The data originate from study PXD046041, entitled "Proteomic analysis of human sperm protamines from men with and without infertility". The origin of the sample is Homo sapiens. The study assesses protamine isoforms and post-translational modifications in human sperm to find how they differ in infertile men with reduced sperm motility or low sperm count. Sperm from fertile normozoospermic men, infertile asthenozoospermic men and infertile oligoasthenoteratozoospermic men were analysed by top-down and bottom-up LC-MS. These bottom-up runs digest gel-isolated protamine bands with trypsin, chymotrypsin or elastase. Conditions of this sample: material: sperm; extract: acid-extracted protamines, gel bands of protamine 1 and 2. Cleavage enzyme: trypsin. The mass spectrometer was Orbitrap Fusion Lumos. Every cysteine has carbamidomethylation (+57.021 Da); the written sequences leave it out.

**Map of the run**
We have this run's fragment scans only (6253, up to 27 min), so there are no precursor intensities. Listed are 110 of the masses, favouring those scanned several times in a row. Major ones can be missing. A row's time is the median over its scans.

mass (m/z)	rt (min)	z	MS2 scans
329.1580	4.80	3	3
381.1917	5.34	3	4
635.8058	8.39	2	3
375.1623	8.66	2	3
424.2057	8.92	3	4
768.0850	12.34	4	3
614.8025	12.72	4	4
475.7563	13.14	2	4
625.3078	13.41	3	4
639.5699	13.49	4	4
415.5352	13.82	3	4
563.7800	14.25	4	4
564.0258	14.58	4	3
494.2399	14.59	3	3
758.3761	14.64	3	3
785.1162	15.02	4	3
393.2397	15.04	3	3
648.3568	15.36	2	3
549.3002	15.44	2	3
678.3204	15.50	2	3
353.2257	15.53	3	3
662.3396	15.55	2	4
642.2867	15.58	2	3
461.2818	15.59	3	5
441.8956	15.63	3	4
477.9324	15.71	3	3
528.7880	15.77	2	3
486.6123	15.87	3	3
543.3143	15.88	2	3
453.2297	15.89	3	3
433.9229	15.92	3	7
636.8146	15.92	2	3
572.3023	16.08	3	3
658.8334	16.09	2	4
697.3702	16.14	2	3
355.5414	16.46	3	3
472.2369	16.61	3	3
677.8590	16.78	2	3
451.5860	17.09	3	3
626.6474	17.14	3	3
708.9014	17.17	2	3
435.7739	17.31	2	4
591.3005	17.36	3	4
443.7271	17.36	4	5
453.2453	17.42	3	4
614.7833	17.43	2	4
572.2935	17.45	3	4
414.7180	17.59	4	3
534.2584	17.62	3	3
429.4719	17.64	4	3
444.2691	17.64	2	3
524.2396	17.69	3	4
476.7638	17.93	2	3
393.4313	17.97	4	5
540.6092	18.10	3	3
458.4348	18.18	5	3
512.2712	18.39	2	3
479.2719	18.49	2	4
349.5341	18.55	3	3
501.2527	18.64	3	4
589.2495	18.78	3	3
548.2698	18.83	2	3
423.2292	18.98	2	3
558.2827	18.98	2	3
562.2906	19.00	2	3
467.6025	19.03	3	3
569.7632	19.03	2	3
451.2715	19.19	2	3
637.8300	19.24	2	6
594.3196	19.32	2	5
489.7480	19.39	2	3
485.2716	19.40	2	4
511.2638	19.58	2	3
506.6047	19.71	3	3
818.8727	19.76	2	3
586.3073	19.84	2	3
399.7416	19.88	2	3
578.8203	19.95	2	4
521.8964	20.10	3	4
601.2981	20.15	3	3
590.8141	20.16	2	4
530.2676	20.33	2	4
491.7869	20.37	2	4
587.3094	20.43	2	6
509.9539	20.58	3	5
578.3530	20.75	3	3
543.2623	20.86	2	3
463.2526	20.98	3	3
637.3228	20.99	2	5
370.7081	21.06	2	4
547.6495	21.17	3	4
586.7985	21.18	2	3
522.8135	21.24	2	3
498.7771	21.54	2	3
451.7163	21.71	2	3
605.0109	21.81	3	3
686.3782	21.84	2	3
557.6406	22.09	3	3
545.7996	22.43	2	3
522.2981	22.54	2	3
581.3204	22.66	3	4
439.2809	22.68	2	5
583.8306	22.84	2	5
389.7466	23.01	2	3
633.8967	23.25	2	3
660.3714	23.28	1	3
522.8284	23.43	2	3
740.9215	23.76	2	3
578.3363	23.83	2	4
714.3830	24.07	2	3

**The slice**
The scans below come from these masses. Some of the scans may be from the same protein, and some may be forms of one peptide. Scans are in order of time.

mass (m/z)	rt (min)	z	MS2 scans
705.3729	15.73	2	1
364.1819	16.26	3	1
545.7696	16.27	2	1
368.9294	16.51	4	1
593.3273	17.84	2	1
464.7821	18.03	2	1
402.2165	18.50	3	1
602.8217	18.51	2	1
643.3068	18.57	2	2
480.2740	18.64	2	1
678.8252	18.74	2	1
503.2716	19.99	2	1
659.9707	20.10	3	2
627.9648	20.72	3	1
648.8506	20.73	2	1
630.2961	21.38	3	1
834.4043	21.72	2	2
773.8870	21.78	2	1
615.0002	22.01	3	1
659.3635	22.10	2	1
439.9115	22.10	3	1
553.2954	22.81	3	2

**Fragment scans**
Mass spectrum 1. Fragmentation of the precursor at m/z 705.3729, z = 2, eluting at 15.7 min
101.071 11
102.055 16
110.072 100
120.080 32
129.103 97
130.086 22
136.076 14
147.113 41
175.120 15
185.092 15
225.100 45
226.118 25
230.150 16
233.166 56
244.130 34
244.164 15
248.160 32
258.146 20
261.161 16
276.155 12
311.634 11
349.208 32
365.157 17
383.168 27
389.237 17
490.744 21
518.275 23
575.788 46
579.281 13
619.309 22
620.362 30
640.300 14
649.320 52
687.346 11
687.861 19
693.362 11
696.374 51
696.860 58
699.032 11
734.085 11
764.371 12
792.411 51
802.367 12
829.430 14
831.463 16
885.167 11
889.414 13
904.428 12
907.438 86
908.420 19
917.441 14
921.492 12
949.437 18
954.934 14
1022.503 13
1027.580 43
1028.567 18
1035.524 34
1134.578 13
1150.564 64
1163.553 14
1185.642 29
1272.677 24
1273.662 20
Assignments: {"imm(H)": 110.072, "y1-H2O": 129.103, "prec-NH3^2+": 696.860, "prec-H2O^2+": 696.374, "b2": 225.100, "y9": 1027.580, "y1": 147.113, "y11": 1185.642, "b4": 383.168, "y12": 1272.677, "y1-NH3": 130.086, "y2-H2O": 258.146, "b9": 908.420, "y3": 389.237, "b4-H2O": 365.157, "y7": 831.463, "imm(E)": 102.055, "b11": 1134.578, "b6": 579.281, "y2": 276.155}
Peptide: HSGTPVTNNLLEK
Assignment confidence: 99%
Next best: none
From: Sperm acrosome-associated protein 9 (SPACA9, Q96E40)

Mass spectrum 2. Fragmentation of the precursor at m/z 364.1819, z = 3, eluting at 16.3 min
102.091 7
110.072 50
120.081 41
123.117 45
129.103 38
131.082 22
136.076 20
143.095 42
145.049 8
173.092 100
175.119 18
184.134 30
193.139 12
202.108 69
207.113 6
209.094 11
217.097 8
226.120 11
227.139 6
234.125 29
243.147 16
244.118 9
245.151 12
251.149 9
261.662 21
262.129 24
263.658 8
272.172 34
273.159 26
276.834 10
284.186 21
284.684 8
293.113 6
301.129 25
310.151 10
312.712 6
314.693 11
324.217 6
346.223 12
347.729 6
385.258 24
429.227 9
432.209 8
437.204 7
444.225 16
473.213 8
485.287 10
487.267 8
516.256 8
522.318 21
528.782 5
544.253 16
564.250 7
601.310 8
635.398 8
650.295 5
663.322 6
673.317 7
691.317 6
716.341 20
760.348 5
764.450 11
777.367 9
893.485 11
Assignments: {"y2": 173.092, "imm(H)": 110.072, "imm(F)": 120.081, "imm(Y)": 136.076, "y6": 716.341, "int DKYH": 544.253, "y3": 310.151, "int KYH": 429.227, "y7^2+": 432.209, "y4": 473.213, "y5": 601.310}
Peptide: INFDKYHPG
Assignment confidence: 99%
Next best: none
From: Large ribosomal subunit protein uL15 (RPL27A, P46776)

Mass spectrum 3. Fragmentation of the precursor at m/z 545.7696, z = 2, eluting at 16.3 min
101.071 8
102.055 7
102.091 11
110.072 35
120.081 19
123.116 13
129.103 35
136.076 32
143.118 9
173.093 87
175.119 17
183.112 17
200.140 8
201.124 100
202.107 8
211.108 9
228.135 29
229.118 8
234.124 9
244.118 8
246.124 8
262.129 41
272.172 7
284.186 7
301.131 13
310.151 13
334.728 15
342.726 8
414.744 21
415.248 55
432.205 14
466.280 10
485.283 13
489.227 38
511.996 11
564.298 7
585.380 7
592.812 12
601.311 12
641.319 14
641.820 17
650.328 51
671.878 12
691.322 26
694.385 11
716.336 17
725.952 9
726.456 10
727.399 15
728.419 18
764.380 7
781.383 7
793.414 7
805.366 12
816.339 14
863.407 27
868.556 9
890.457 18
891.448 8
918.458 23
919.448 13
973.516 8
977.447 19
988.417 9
Same neutral mass as scan 2, in a different charge state and at about the same time. The peaks in common include scan 2's y2, y3, y5, y6 and y7^2+.
Assignments: {"y2": 173.093, "y8^2+": 489.227, "imm(H)": 110.072, "imm(Y)": 136.076, "b2": 228.135, "y7": 863.407, "b7": 918.458, "imm(F)": 120.081, "y8": 977.447, "a7": 890.457, "y6": 716.336, "y7^2+": 432.205, "y3": 310.151, "y5": 601.311, "b2-NH3": 211.108, "a2": 200.140, "b6": 781.383}
Peptide: INFDKYHPG
Assignment confidence: 99%
Next best: none
From: Large ribosomal subunit protein uL15 (RPL27A, P46776)

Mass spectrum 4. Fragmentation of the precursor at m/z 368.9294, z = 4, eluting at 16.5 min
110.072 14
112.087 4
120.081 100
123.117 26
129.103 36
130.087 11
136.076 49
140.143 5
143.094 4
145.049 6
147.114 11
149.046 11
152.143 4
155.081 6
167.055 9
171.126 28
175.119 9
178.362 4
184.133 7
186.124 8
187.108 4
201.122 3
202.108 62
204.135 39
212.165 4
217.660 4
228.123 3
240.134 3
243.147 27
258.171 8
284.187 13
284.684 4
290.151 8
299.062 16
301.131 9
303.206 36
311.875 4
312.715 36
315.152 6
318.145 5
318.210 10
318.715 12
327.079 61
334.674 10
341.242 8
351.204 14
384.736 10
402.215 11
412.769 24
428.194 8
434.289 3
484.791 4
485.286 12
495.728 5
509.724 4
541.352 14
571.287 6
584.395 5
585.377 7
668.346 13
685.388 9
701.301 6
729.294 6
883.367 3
Assignments: {"imm(F)": 120.081, "imm(Y)": 136.076, "y2": 204.135, "y1-H2O": 129.103, "imm(H)": 110.072, "y3": 351.204, "y6": 668.346, "y1-NH3": 130.087, "y1": 147.114, "y6^2+": 334.674, "y2-H2O": 186.124, "y5": 571.287, "int PGY": 318.145, "y2-NH3": 187.108}
Peptide: NFDKYHPGYFGK
Assignment confidence: 90%
Next best: none
From: Large ribosomal subunit protein uL15 (RPL27A, P46776)

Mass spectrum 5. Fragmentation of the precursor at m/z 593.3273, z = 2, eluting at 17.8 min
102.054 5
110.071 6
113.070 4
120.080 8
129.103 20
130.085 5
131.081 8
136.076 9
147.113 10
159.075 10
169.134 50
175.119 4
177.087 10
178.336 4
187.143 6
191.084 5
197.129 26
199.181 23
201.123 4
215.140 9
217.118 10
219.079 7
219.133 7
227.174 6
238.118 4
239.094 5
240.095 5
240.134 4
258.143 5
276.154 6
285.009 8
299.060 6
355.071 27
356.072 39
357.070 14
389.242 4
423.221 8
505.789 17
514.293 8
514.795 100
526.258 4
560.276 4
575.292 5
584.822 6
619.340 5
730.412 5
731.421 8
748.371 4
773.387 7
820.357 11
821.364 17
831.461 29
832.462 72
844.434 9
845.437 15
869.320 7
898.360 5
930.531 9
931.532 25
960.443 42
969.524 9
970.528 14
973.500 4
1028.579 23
Compared with scan 1, the neutral mass is about 224.09 Da lighter. Recurring here: that scan's y1, y2, y3 and y7. Shifted by that mass: that scan's b4 to 159.075 (b2 here).
Assignments: {"y7": 831.461, "y1-H2O": 129.103, "y9-NH3^2+": 505.789, "y1": 147.113, "b2": 159.075, "y8": 930.531, "a2": 131.081, "y9^2+": 514.293, "prec-NH3^2+": 584.822, "y2": 276.154, "y2-H2O": 258.143, "imm(E)": 102.054, "y6": 730.412, "y1-NH3": 130.085, "y3": 389.242, "b3-H2O": 238.118}
Peptide: GTPVTNNLLEK
Assignment confidence: 90%
Next best: none
From: Sperm acrosome-associated protein 9 (SPACA9, Q96E40)

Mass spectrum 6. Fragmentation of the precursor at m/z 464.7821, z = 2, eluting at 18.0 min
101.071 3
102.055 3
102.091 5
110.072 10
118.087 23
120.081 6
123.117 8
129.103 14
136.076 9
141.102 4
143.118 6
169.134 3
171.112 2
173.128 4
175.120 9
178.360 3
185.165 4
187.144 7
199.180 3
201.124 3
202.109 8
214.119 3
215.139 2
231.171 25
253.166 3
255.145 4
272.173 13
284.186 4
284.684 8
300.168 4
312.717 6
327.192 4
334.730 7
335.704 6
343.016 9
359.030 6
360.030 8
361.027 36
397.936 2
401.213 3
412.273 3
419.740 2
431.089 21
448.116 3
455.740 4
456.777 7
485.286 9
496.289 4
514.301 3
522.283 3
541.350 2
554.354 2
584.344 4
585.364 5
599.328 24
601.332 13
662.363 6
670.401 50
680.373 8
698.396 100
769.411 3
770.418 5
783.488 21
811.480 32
Assignments: {"b7": 698.396, "a7": 670.401, "b8": 811.480, "y2": 231.171, "b6": 599.328, "y1": 118.087, "a8": 783.488, "b4": 485.286, "b6^2+": 300.168, "imm(Q)": 101.071, "int GGV": 214.119}
Peptide: SRLQGGVLV
Assignment confidence: 95%
Next best: none
From: Prostatic acid phosphatase (ACP3, P15309)

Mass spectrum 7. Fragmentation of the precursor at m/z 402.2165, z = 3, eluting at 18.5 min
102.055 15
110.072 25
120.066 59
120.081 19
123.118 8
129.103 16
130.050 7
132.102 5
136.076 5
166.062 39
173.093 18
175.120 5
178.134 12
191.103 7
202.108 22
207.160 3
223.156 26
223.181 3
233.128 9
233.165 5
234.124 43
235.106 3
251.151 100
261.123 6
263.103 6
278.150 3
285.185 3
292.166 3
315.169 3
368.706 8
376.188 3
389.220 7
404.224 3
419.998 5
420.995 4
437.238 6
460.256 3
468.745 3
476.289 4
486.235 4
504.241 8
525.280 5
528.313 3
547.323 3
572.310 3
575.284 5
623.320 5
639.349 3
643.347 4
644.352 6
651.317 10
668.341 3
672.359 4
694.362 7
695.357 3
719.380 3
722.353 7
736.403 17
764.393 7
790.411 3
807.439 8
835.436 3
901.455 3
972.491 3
Assignments: {"b2": 251.151, "y1": 120.066, "a2": 223.156, "imm(H)": 110.072, "imm(F)": 120.081, "y2-H2O": 173.093, "y1-H2O": 102.055, "int PYKDF": 651.317, "int PY-CO": 233.128, "int PYKDFI": 764.393, "y2": 191.103, "int PYK": 389.220, "int PY": 261.123, "int DF": 263.103, "imm(Y)": 136.076, "int DF-CO": 235.106, "b7": 901.455, "int YK": 292.166, "b5": 639.349, "int DFI": 376.188, "y8-H2O^2+": 468.745}
Peptide: LHPYKDFIAT
Assignment confidence: 98%
Next best: none
From: Prostatic acid phosphatase (ACP3, P15309)

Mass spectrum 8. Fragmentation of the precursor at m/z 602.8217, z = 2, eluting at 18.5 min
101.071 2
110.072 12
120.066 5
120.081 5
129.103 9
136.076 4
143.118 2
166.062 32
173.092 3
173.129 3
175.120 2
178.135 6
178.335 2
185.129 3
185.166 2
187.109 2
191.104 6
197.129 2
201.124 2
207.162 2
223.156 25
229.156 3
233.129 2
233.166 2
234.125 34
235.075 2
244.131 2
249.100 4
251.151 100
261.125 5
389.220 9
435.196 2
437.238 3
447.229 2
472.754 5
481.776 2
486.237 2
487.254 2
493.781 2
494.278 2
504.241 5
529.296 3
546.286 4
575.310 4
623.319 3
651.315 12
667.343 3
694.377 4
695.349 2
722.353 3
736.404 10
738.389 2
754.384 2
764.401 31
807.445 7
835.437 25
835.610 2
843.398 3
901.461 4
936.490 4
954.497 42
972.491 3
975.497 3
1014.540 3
The same neutral mass as scan 7, at another charge and at about the same time. Shared peaks include that scan's b2, b7, y1 and y2.
Assignments: {"b2": 251.151, "y8": 954.497, "int PYKDFI": 764.401, "a2": 223.156, "imm(H)": 110.072, "int PYKDF": 651.315, "int PYK": 389.220, "y2": 191.104, "imm(F)": 120.081, "y1": 120.066, "int PY": 261.125, "imm(Y)": 136.076, "y9^2+": 546.286, "y8-H2O": 936.490, "b7": 901.461, "y6": 694.377, "b8": 1014.540, "y2-H2O": 173.092, "int IA": 185.129, "int PY-CO": 233.129, "int DFIA": 447.229, "int KD": 244.131, "b6": 754.384}
Peptide: LHPYKDFIAT
Assignment confidence: 99%
Next best: none
From: Prostatic acid phosphatase (ACP3, P15309)

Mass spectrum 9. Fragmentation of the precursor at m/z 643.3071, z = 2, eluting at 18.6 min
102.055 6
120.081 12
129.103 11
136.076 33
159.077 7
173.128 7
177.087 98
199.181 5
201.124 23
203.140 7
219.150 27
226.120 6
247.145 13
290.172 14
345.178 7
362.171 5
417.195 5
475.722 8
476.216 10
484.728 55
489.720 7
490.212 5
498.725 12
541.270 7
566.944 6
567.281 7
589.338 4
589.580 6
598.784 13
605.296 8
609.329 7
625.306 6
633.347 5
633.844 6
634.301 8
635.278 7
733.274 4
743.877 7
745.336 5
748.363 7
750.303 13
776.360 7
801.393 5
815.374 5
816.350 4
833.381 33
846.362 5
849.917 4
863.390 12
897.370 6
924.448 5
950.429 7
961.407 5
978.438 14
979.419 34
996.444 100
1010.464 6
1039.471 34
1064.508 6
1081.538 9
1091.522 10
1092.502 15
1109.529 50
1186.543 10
Assignments: {"b9": 996.444, "y2": 177.087, "b10": 1109.529, "b9-NH3": 979.419, "y10": 1039.471, "b8": 833.381, "imm(Y)": 136.076, "a2": 219.150, "int IS": 201.124, "b10-NH3": 1092.502, "y3": 290.172, "b9-H2O": 978.438, "b2": 247.145, "b11^2+": 598.784, "b9^2+": 498.725, "imm(F)": 120.081, "b10-H2O": 1091.522, "y11": 1186.543, "a10": 1081.538, "b5": 605.296, "prec-H2O^2+": 634.301, "b9-H2O^2+": 489.720, "y2-H2O": 159.077, "int IS-CO": 173.128, "b7": 776.360, "a7": 748.363, "y9": 924.448, "b9-NH3^2+": 490.212, "b8-H2O": 815.374, "b3": 362.171, "b8^2+": 417.195, "b8-NH3": 816.350}
Peptide: VFDKDGNGYISA
Assignment confidence: 99%
Next best: none
From: Calmodulin-1 (CALM1, P0DP23)

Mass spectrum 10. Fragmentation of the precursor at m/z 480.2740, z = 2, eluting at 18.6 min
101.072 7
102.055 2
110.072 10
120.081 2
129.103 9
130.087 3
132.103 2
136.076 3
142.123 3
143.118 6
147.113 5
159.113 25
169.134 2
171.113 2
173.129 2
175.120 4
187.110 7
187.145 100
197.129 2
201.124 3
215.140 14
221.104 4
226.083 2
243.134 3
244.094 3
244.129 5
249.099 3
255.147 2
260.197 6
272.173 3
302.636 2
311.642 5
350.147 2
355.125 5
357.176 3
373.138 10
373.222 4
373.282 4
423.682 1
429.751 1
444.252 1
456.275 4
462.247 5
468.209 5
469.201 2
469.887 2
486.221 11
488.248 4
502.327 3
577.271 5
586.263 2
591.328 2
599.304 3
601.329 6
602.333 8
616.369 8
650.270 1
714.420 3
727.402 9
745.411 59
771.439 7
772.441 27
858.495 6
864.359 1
Assignments: {"a2": 187.145, "y6": 745.411, "b2": 215.140, "int IENE": 486.221, "int ENE": 373.138, "y1-H2O": 129.103, "y6-H2O": 727.402, "y5": 616.369, "y2": 260.197, "y7": 858.495, "int ENE-H2O": 355.125, "y1": 147.113, "y3": 373.282, "int IEN": 357.176, "int EN": 244.094, "int IE": 243.134, "y4": 502.327, "y1-NH3": 130.087, "b2-H2O": 197.129, "imm(E)": 102.055, "int EN-H2O": 226.083, "y7^2+": 429.751}
Peptide: TIENELIK
Assignment confidence: 99%
Next best: none
From: Mesencephalic astrocyte-derived neurotrophic factor (MANF, P55145)

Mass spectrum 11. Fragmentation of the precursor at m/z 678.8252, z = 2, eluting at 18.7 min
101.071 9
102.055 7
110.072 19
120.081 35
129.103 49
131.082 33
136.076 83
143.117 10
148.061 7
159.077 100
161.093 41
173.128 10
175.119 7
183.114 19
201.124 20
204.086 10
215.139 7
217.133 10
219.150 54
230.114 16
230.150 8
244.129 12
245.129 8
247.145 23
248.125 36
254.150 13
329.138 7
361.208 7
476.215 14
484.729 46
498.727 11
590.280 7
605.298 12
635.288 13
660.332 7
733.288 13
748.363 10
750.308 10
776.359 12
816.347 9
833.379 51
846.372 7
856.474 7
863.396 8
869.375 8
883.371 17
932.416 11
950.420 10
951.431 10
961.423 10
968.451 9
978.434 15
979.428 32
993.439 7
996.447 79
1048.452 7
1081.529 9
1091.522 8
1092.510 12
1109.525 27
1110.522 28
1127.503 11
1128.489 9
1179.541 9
Relative to scan 9, this peptide measures about 71.04 Da heavier. Recurring here: scan 9's b2, b5, b7, b8, b9, b9^2+ and b10. Shifted by that mass: scan 9's y2 to 248.125 (y3 here), y3 to 361.208 (y4 here), y10 to 1110.522 (y11 here).
Assignments: {"int SA": 159.077, "imm(Y)": 136.076, "b9": 996.447, "a2": 219.150, "b8": 833.379, "y2": 161.093, "y3": 248.125, "imm(F)": 120.081, "int SA-CO": 131.082, "b9-NH3": 979.428, "y11": 1110.522, "b10": 1109.525, "b2": 247.145, "int IS": 201.124, "int IS-H2O": 183.114, "y3-H2O": 230.114, "b9-H2O": 978.434, "b7": 776.359, "b10-NH3": 1092.510, "b5": 605.298, "int DK": 244.129, "b9^2+": 498.727, "int IS-CO": 173.128, "a7": 748.363, "b8-NH3": 816.347, "a10": 1081.529, "a9": 968.451, "b11-NH3": 1179.541, "b10-H2O": 1091.522, "y4": 361.208, "b11-NH3^2+": 590.280}
Peptide: VFDKDGNGYISAA
Assignment confidence: 99%
Next best: none
From: Calmodulin-1 (CALM1, P0DP23)

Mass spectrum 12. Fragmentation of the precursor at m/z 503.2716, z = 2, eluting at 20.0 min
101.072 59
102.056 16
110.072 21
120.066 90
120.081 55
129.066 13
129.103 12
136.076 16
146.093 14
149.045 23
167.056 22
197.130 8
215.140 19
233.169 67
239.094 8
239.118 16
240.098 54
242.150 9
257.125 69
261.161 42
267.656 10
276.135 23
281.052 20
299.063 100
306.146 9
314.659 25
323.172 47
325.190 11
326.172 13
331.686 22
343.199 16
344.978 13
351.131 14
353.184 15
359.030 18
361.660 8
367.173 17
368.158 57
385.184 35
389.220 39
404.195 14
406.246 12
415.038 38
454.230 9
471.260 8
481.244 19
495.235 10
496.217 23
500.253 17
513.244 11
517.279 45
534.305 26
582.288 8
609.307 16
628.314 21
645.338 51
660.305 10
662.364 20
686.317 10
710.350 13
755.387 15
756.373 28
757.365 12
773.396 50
Assignments: {"y1": 120.066, "imm(Q)": 101.072, "imm(F)": 120.081, "b5": 645.338, "b6": 773.396, "b4": 517.279, "b2": 261.161, "b3": 389.220, "int QQQ": 385.184, "b6-NH3": 756.373, "b5-NH3": 628.314, "y2-H2O": 215.140, "b4-NH3": 500.253, "y1-H2O": 102.056, "y3-H2O": 343.199, "b6-H2O": 755.387, "int FQQ": 404.195, "int QQQQ": 513.244, "y4-H2O": 471.260}
Peptide: LFQQQQLT
Assignment confidence: 99%
Next best: none
From: Sperm acrosome-associated protein 9 (SPACA9, Q96E40)

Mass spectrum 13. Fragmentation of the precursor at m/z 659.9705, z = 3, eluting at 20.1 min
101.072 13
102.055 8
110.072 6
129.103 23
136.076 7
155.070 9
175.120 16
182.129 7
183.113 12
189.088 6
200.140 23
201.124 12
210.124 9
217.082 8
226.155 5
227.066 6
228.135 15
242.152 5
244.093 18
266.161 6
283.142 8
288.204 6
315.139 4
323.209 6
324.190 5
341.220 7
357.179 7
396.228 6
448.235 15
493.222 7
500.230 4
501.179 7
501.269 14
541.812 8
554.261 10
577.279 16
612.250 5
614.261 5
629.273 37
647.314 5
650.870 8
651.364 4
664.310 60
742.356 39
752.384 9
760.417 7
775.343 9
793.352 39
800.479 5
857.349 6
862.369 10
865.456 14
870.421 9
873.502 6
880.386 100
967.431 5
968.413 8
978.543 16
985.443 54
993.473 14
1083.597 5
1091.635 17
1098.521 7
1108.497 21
Assignments: {"y7": 880.386, "y5": 664.310, "b8": 985.443, "b6": 742.356, "y6": 793.352, "b5": 629.273, "y9": 1108.497, "int NE": 244.093, "y4": 577.279, "y1": 175.120, "y3": 448.235, "y8": 993.473, "imm(Q)": 101.072, "int LS": 201.124, "int LS-H2O": 183.113, "y7-H2O": 862.369, "b7": 870.421, "y6-H2O": 775.343, "int SE": 217.082, "b8-NH3": 968.413, "imm(E)": 102.055, "b8^2+": 493.222, "b9": 1098.521, "int NEL": 357.179, "int PCNE": 501.179, "int SE-CO": 189.088, "y2": 288.204, "int LQ": 242.152, "int PCNEL": 614.261, "b5-NH3": 612.250, "b2": 226.155, "b8-H2O": 967.431, "b5^2+": 315.139, "b4": 500.230}
Peptide: KPCNELQDLSESECLR
Assignment confidence: 99%
Next best: none
From: FMR1 neighbor protein (FMR1NB, Q8N0W7)

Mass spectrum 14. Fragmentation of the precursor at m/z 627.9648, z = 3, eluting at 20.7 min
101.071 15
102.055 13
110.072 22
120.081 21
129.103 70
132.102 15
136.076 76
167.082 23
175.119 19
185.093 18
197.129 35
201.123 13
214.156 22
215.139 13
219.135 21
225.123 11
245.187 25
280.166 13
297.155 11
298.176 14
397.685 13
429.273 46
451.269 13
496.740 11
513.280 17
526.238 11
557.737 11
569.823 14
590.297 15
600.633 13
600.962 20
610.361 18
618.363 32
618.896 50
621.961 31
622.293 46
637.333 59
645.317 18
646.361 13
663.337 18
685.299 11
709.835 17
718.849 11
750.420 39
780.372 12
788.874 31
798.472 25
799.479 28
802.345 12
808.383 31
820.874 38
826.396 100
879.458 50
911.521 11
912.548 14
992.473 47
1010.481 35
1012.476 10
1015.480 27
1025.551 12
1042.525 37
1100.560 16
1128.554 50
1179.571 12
Assignments: {"imm(Y)": 136.076, "y5": 637.333, "y7": 879.458, "prec-NH3^3+": 622.293, "y6": 750.420, "y13^2+": 820.874, "y8": 1042.525, "y13-CH4SO^2+": 788.874, "prec-H2O^3+": 621.961, "imm(H)": 110.072, "a2": 214.156, "y1": 175.119, "y10-H2O^2+": 645.317, "y11-H2O^2+": 709.835, "a1": 101.071, "y9^2+": 590.297, "imm(E)": 102.055, "y3": 451.269, "y9": 1179.571, "b9-H2O^2+": 557.737, "b6-H2O": 685.299, "b2-NH3": 225.123, "y11^2+": 718.849}
Peptide: QLGM[+15.9949]EQHYELGEYIR
Assignment confidence: 99%
Next best: none
From: Prostatic acid phosphatase (ACP3, P15309)

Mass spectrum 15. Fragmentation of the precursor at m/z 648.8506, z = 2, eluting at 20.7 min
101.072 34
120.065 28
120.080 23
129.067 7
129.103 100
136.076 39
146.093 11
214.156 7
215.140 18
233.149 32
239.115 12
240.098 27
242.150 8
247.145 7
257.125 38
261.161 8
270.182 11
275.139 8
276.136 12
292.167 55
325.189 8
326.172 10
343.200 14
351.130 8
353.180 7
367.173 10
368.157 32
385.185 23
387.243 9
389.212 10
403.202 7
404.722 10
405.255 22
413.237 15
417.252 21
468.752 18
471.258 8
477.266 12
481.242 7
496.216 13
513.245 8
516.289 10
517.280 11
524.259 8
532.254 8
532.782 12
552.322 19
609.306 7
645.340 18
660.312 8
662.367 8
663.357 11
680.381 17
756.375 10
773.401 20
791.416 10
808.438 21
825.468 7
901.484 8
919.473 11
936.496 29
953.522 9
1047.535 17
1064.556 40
Against scan 12, the neutral mass is about 291.16 Da heavier. Shared peaks include scan 12's y1. Shifted by that mass: scan 12's b2 to 552.322 (b4 here), b3 to 680.381 (b5 here), b4 to 808.438 (b6 here), b5 to 936.496 (b7 here), b6 to 1064.556 (b8 here).
Assignments: {"b2": 292.167, "b8": 1064.556, "imm(Y)": 136.076, "int QQ": 257.125, "imm(Q)": 101.072, "y2": 233.149, "b7": 936.496, "y1": 120.065, "int QQQ": 385.185, "imm(F)": 120.080, "b3": 405.255, "b6": 808.438, "b4": 552.322, "y2-H2O": 215.140, "b7^2+": 468.752, "b8-NH3": 1047.535, "b5": 680.381, "y3-H2O": 343.200, "b8^2+": 532.782, "int FQ": 276.136, "b7-NH3": 919.473, "int LFQQ": 517.280, "b5-NH3": 663.357, "b6-NH3": 791.416, "b6^2+": 404.722, "b3-H2O": 387.243, "int QQQQ": 513.245, "b5-H2O": 662.367, "int FQQQ": 532.254, "y4-H2O": 471.258, "int QL": 242.150, "int LF": 261.161, "b2-NH3": 275.139, "int QL-CO": 214.156}
Peptide: YKLFQQQQLT
Assignment confidence: 99%
Next best: none
From: Sperm acrosome-associated protein 9 (SPACA9, Q96E40)

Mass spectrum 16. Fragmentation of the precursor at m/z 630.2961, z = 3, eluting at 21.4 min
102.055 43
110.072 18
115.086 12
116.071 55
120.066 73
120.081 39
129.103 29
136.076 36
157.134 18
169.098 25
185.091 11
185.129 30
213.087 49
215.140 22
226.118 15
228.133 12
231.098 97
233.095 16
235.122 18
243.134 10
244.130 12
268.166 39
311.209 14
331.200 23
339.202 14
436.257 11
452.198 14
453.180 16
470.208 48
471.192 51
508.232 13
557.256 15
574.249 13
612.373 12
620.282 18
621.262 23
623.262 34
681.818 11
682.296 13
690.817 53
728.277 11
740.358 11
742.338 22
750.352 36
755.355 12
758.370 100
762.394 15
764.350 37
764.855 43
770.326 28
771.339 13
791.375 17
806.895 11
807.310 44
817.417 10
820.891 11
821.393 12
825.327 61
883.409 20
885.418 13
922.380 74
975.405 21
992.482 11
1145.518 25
Assignments: {"b7": 758.370, "y2-H2O": 231.098, "y1": 120.066, "b12^2+": 690.817, "y1-H2O": 102.055, "b13^2+ M+1": 764.855, "b3-H2O": 268.166, "imm(F)": 120.081, "b13^2+": 764.350, "int PHLCD": 623.262, "b2": 185.129, "int PHLCDF": 770.326, "imm(H)": 110.072, "a2": 157.134, "y9-H2O^2+": 557.256, "b15^2+": 885.418, "int PHLC": 508.232, "b14^2+ M+1": 821.393, "b7-H2O": 740.358, "b9": 992.482, "b14^2+": 820.891}
Peptide: LATDKNDPHLCDFIET
Assignment confidence: 90%
Next best: none
From: Ferritin heavy chain (FTH1, P02794)

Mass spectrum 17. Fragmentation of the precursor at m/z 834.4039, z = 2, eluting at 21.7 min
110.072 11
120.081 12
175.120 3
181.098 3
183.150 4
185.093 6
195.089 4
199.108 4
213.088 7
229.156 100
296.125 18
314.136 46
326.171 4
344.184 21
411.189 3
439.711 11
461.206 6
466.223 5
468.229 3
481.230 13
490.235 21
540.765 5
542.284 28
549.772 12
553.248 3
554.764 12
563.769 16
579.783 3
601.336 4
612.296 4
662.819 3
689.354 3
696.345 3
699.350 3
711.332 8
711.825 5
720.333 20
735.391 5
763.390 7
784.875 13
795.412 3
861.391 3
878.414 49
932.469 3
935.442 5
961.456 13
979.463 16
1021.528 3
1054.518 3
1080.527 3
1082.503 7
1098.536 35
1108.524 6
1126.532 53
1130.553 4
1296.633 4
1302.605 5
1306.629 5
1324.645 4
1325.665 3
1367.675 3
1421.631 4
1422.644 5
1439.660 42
Assignments: {"y2": 229.156, "b10": 1126.532, "b8": 878.414, "int PTD": 314.136, "b13": 1439.660, "a10": 1098.536, "y5": 542.284, "b9^2+": 490.235, "y3": 344.184, "b13^2+": 720.333, "int PTD-H2O": 296.125, "b10^2+": 563.769, "b9": 979.463, "b9-H2O^2+": 481.230, "b9-H2O": 961.456, "b10-H2O^2+": 554.764, "imm(F)": 120.081, "imm(H)": 110.072, "b8^2+": 439.711, "b13-H2O^2+": 711.332, "b7": 763.390, "int DP": 213.088, "b10-H2O": 1108.524, "int DTFP": 461.206, "int SP": 185.093, "b13-NH3^2+": 711.825, "b12-H2O": 1306.629, "b13-NH3": 1422.644, "a7": 735.391, "b11^2+": 612.296, "int PT": 199.108, "b2": 195.089, "y3-H2O": 326.171, "b5": 553.248, "y6": 689.354, "int PTDP": 411.189, "b8-NH3": 861.391, "b12^2+": 662.819, "int PT-H2O": 181.098}
Peptide: HGDRSPIDTFPTDPI
Assignment confidence: 99%
Next best: none
From: Prostatic acid phosphatase (ACP3, P15309)

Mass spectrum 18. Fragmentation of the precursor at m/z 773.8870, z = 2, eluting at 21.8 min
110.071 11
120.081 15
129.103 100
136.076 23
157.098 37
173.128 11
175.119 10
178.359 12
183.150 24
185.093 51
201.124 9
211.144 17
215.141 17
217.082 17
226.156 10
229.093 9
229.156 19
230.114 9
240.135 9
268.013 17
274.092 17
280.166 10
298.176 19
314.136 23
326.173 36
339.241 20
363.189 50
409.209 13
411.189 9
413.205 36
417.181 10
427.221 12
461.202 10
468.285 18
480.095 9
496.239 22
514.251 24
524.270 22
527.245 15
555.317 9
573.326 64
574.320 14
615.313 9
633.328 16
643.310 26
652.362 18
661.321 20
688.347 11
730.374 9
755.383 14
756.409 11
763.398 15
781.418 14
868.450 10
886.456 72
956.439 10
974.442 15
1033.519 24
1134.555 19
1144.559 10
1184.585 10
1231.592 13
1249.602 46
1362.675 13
Assignments: {"y8": 886.456, "y5": 573.326, "b2": 185.093, "y3": 363.189, "y11": 1249.602, "a2": 157.098, "b4": 413.205, "int PID": 326.173, "b6-H2O": 643.310, "y9": 1033.519, "b5": 514.251, "int PI-CO": 183.150, "int PTD": 314.136, "int PTDPI": 524.270, "b5-H2O": 496.239, "int PIK": 339.241, "b6": 661.321, "b3": 298.176, "y10": 1134.555, "int PIKE": 468.285, "int PI": 211.144, "y2-H2O": 217.082, "a6": 633.328, "imm(F)": 120.081, "b9": 974.442, "y11-H2O": 1231.592, "y12": 1362.675, "int PIDT": 427.221, "y6": 688.347, "b9-H2O": 956.439, "int DTFP": 461.202, "b11": 1184.585, "y8-H2O": 868.450, "b3-H2O": 280.166, "int PTDP": 411.189, "y13^2+": 730.374, "y5-H2O": 555.317}
Peptide: SPIDTFPTDPIKES
Assignment confidence: 99%
Next best: none
From: Prostatic acid phosphatase (ACP3, P15309)

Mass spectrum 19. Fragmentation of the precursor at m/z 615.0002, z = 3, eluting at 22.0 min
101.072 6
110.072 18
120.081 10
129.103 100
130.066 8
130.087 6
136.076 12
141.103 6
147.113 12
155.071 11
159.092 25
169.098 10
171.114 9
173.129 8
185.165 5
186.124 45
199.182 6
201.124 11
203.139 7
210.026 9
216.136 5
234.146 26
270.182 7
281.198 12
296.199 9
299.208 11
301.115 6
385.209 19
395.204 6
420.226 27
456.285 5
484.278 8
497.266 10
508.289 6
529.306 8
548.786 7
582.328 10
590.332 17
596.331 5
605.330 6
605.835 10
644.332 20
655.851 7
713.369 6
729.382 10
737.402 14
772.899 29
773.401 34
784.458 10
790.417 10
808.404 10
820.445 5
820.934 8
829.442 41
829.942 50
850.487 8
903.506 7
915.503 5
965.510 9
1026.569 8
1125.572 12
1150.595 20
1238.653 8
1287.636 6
Assignments: {"y1-H2O": 129.103, "y15^2+ M+1": 829.942, "b2": 186.124, "y15^2+": 829.442, "y14^2+ M+1": 773.401, "y14^2+": 772.899, "y3": 420.226, "y2": 234.146, "imm(W)": 159.092, "y10": 1150.595, "y11^2+": 644.332, "imm(H)": 110.072, "y5": 590.332, "y6": 737.402, "y1": 147.113, "b3-H2O": 281.198, "b3": 299.208, "int LS": 201.124, "imm(F)": 120.081, "b2-NH3": 169.098, "b10^2+": 497.266, "y13^2+": 729.382, "int GL": 171.114, "y8": 965.510, "y15-NH3^2+": 820.934, "y7": 850.487, "int LS-CO": 173.129, "b13^2+": 655.851, "y1-NH3": 130.087, "int GQD": 301.115, "int SGLH": 395.204, "imm(Q)": 101.072, "b3-H2O^2+": 141.103, "y15-H2O^2+": 820.445, "y2-H2O": 216.136}
Peptide: GKLSGLHGQDLFGIWSK
Assignment confidence: 99%
Next best: none
From: Prostatic acid phosphatase (ACP3, P15309)

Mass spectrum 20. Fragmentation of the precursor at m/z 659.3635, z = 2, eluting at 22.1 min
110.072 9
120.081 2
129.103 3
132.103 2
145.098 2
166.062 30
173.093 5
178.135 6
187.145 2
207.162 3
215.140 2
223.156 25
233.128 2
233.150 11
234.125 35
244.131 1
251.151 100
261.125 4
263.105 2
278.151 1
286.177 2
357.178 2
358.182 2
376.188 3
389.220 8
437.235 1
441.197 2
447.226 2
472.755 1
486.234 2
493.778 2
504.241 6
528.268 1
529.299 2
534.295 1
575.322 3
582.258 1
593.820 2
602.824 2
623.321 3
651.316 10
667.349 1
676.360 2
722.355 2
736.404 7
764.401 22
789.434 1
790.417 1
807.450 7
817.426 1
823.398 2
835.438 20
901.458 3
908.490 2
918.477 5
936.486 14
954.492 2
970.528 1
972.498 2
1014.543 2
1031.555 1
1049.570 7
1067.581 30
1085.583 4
Against scan 8, this peptide measures about 113.08 Da heavier. The peaks in common include that scan's b2, b7 and b8. Moved by the same mass, divided by the ion's charge: scan 8's y1 to 233.150 (y2 here), y8 to 1067.581 (y9 here), y9^2+ to 602.824 (y10^2+ here).
Assignments: {"b2": 251.151, "y9": 1067.581, "a2": 223.156, "int PYKDFI": 764.401, "y2": 233.150, "int PYKDF": 651.316, "imm(H)": 110.072, "int PYK": 389.220, "y9-H2O": 1049.570, "int AT": 173.093, "int PY": 261.125, "b9": 1085.583, "b7": 901.458, "int DFI": 376.188, "y2-H2O": 215.140, "y1": 132.103, "b8": 1014.543, "int PY-CO": 233.128, "y3-H2O": 286.177, "imm(F)": 120.081, "int AT-CO": 145.098, "int DFIA": 447.226, "int DF": 263.105, "y10^2+": 602.824, "b10^2+": 593.820, "int KD": 244.131, "y8": 970.528, "y9^2+": 534.295}
Peptide: LHPYKDFIATL
Assignment confidence: 99%
Next best: none
From: Prostatic acid phosphatase (ACP3, P15309)

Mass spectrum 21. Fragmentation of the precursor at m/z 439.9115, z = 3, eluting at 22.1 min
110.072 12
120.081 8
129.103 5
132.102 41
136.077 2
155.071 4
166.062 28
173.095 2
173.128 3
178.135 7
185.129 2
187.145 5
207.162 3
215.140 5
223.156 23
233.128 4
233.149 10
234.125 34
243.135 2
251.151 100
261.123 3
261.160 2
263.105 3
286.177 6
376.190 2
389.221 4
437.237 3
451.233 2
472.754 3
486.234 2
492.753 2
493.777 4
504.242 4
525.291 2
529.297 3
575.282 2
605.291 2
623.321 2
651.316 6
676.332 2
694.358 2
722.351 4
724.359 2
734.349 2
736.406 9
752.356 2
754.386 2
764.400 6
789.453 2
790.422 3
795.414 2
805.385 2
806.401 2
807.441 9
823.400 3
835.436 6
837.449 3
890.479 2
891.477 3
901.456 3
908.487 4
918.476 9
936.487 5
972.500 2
Same neutral mass as scan 20, in a different charge state and at about the same time. Shared peaks include scan 20's b2, b7, y1 and y2.
Assignments: {"b2": 251.151, "y1": 132.102, "a2": 223.156, "imm(H)": 110.072, "y2": 233.149, "imm(F)": 120.081, "int PYKDFI": 764.400, "y3-H2O": 286.177, "int PYKDF": 651.316, "y2-H2O": 215.140, "int PYKD": 504.242, "int PYK": 389.221, "int PY-CO": 233.128, "y7-NH3": 790.422, "int PY": 261.123, "b7": 901.456, "imm(Y)": 136.077, "int IA": 185.129, "y9-H2O^2+": 525.291, "int FI": 261.160, "b7^2+": 451.233, "y7-H2O": 789.453, "b6": 754.386}
Peptide: LHPYKDFIATL
Assignment confidence: 99%
Next best: none
From: Prostatic acid phosphatase (ACP3, P15309)

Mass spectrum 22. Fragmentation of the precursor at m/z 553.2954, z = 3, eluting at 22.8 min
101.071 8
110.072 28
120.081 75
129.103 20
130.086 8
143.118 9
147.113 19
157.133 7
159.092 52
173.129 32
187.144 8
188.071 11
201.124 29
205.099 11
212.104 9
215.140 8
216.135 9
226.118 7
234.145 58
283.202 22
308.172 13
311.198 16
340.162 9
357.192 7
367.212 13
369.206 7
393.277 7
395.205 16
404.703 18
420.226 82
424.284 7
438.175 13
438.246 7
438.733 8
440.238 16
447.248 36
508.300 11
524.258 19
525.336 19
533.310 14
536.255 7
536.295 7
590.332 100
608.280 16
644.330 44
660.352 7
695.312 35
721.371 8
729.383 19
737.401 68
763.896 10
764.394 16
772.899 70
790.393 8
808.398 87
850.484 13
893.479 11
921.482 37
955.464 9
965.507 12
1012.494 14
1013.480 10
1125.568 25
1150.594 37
Relative to scan 19, the neutral mass is about 185.11 Da lighter. The peaks in common include that scan's y5, y6, y7, y8, y10, y11^2+, y13^2+ and y14^2+. Moved by the same mass, divided by the ion's charge: that scan's b10^2+ to 404.703 (b8^2+ here).
Assignments: {"y5": 590.332, "b8": 808.398, "y3": 420.226, "imm(F)": 120.081, "y14^2+": 772.899, "y6": 737.401, "y2": 234.145, "imm(W)": 159.092, "y11^2+": 644.330, "y10": 1150.594, "b9": 921.482, "a2": 173.129, "b2": 201.124, "imm(H)": 110.072, "b11": 1125.568, "y1-H2O": 129.103, "y13^2+": 729.383, "y1": 147.113, "b8^2+": 404.703, "y14-H2O^2+ M+1": 764.394, "int SGLH": 395.205, "y4": 533.310, "int GLH": 308.172, "y7": 850.484, "int HGQD": 438.175, "y8": 965.507, "int FG": 205.099, "y14-H2O^2+": 763.896, "y2-H2O": 216.135, "b8-H2O": 790.393, "imm(Q)": 101.071, "y1-NH3": 130.086, "int GIW": 357.192, "y6^2+": 369.206}
Peptide: LSGLHGQDLFGIWSK
Assignment confidence: 99%
Next best: none
From: Prostatic acid phosphatase (ACP3, P15309)

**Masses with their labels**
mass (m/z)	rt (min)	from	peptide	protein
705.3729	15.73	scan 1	HSGTPVTNNLLEK	SPACA9
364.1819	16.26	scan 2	INFDKYHPG	RPL27A
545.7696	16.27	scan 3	INFDKYHPG	RPL27A
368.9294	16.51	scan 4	NFDKYHPGYFGK	RPL27A
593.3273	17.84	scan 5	GTPVTNNLLEK	SPACA9
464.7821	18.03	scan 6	SRLQGGVLV	ACP3
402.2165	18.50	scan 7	LHPYKDFIAT	ACP3
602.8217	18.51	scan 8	LHPYKDFIAT	ACP3
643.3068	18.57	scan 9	VFDKDGNGYISA	CALM1
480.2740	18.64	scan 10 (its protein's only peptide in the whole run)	TIENELIK	MANF (rests on one peptide)
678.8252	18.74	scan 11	VFDKDGNGYISAA	CALM1
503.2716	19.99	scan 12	LFQQQQLT	SPACA9
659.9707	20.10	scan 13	KPCNELQDLSESECLR	FMR1NB
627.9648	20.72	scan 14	QLGM[+15.9949]EQHYELGEYIR	ACP3
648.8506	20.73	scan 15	YKLFQQQQLT	SPACA9
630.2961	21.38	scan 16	LATDKNDPHLCDFIET	FTH1
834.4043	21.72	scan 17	HGDRSPIDTFPTDPI	ACP3
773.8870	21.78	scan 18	SPIDTFPTDPIKES	ACP3
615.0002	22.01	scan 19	GKLSGLHGQDLFGIWSK	ACP3
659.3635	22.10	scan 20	LHPYKDFIATL	ACP3
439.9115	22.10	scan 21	LHPYKDFIATL	ACP3
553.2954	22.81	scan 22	LSGLHGQDLFGIWSK	ACP3

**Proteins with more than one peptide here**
- Scans 1, 5, 12 and 15: 4 peptides of Sperm acrosome-associated protein 9 (SPACA9, Q96E40). These scans cover residues 15-24 and 87-99 of its 222 residues.
- Scans 2, 3 and 4: 2 peptides of Large ribosomal subunit protein uL15 (RPL27A, P46776). These scans cover residues 43-55 of its 148 residues.
- Scans 6, 7, 8, 14, 17, 18, 19, 20, 21 and 22: 8 peptides of Prostatic acid phosphatase (ACP3, P15309). These scans cover residues 44-61, 72-86, 181-208 and 256-264 of its 386 residues.
- Scans 9 and 11: 2 peptides of Calmodulin-1 (CALM1, P0DP23). These scans cover residues 92-104 of its 149 residues.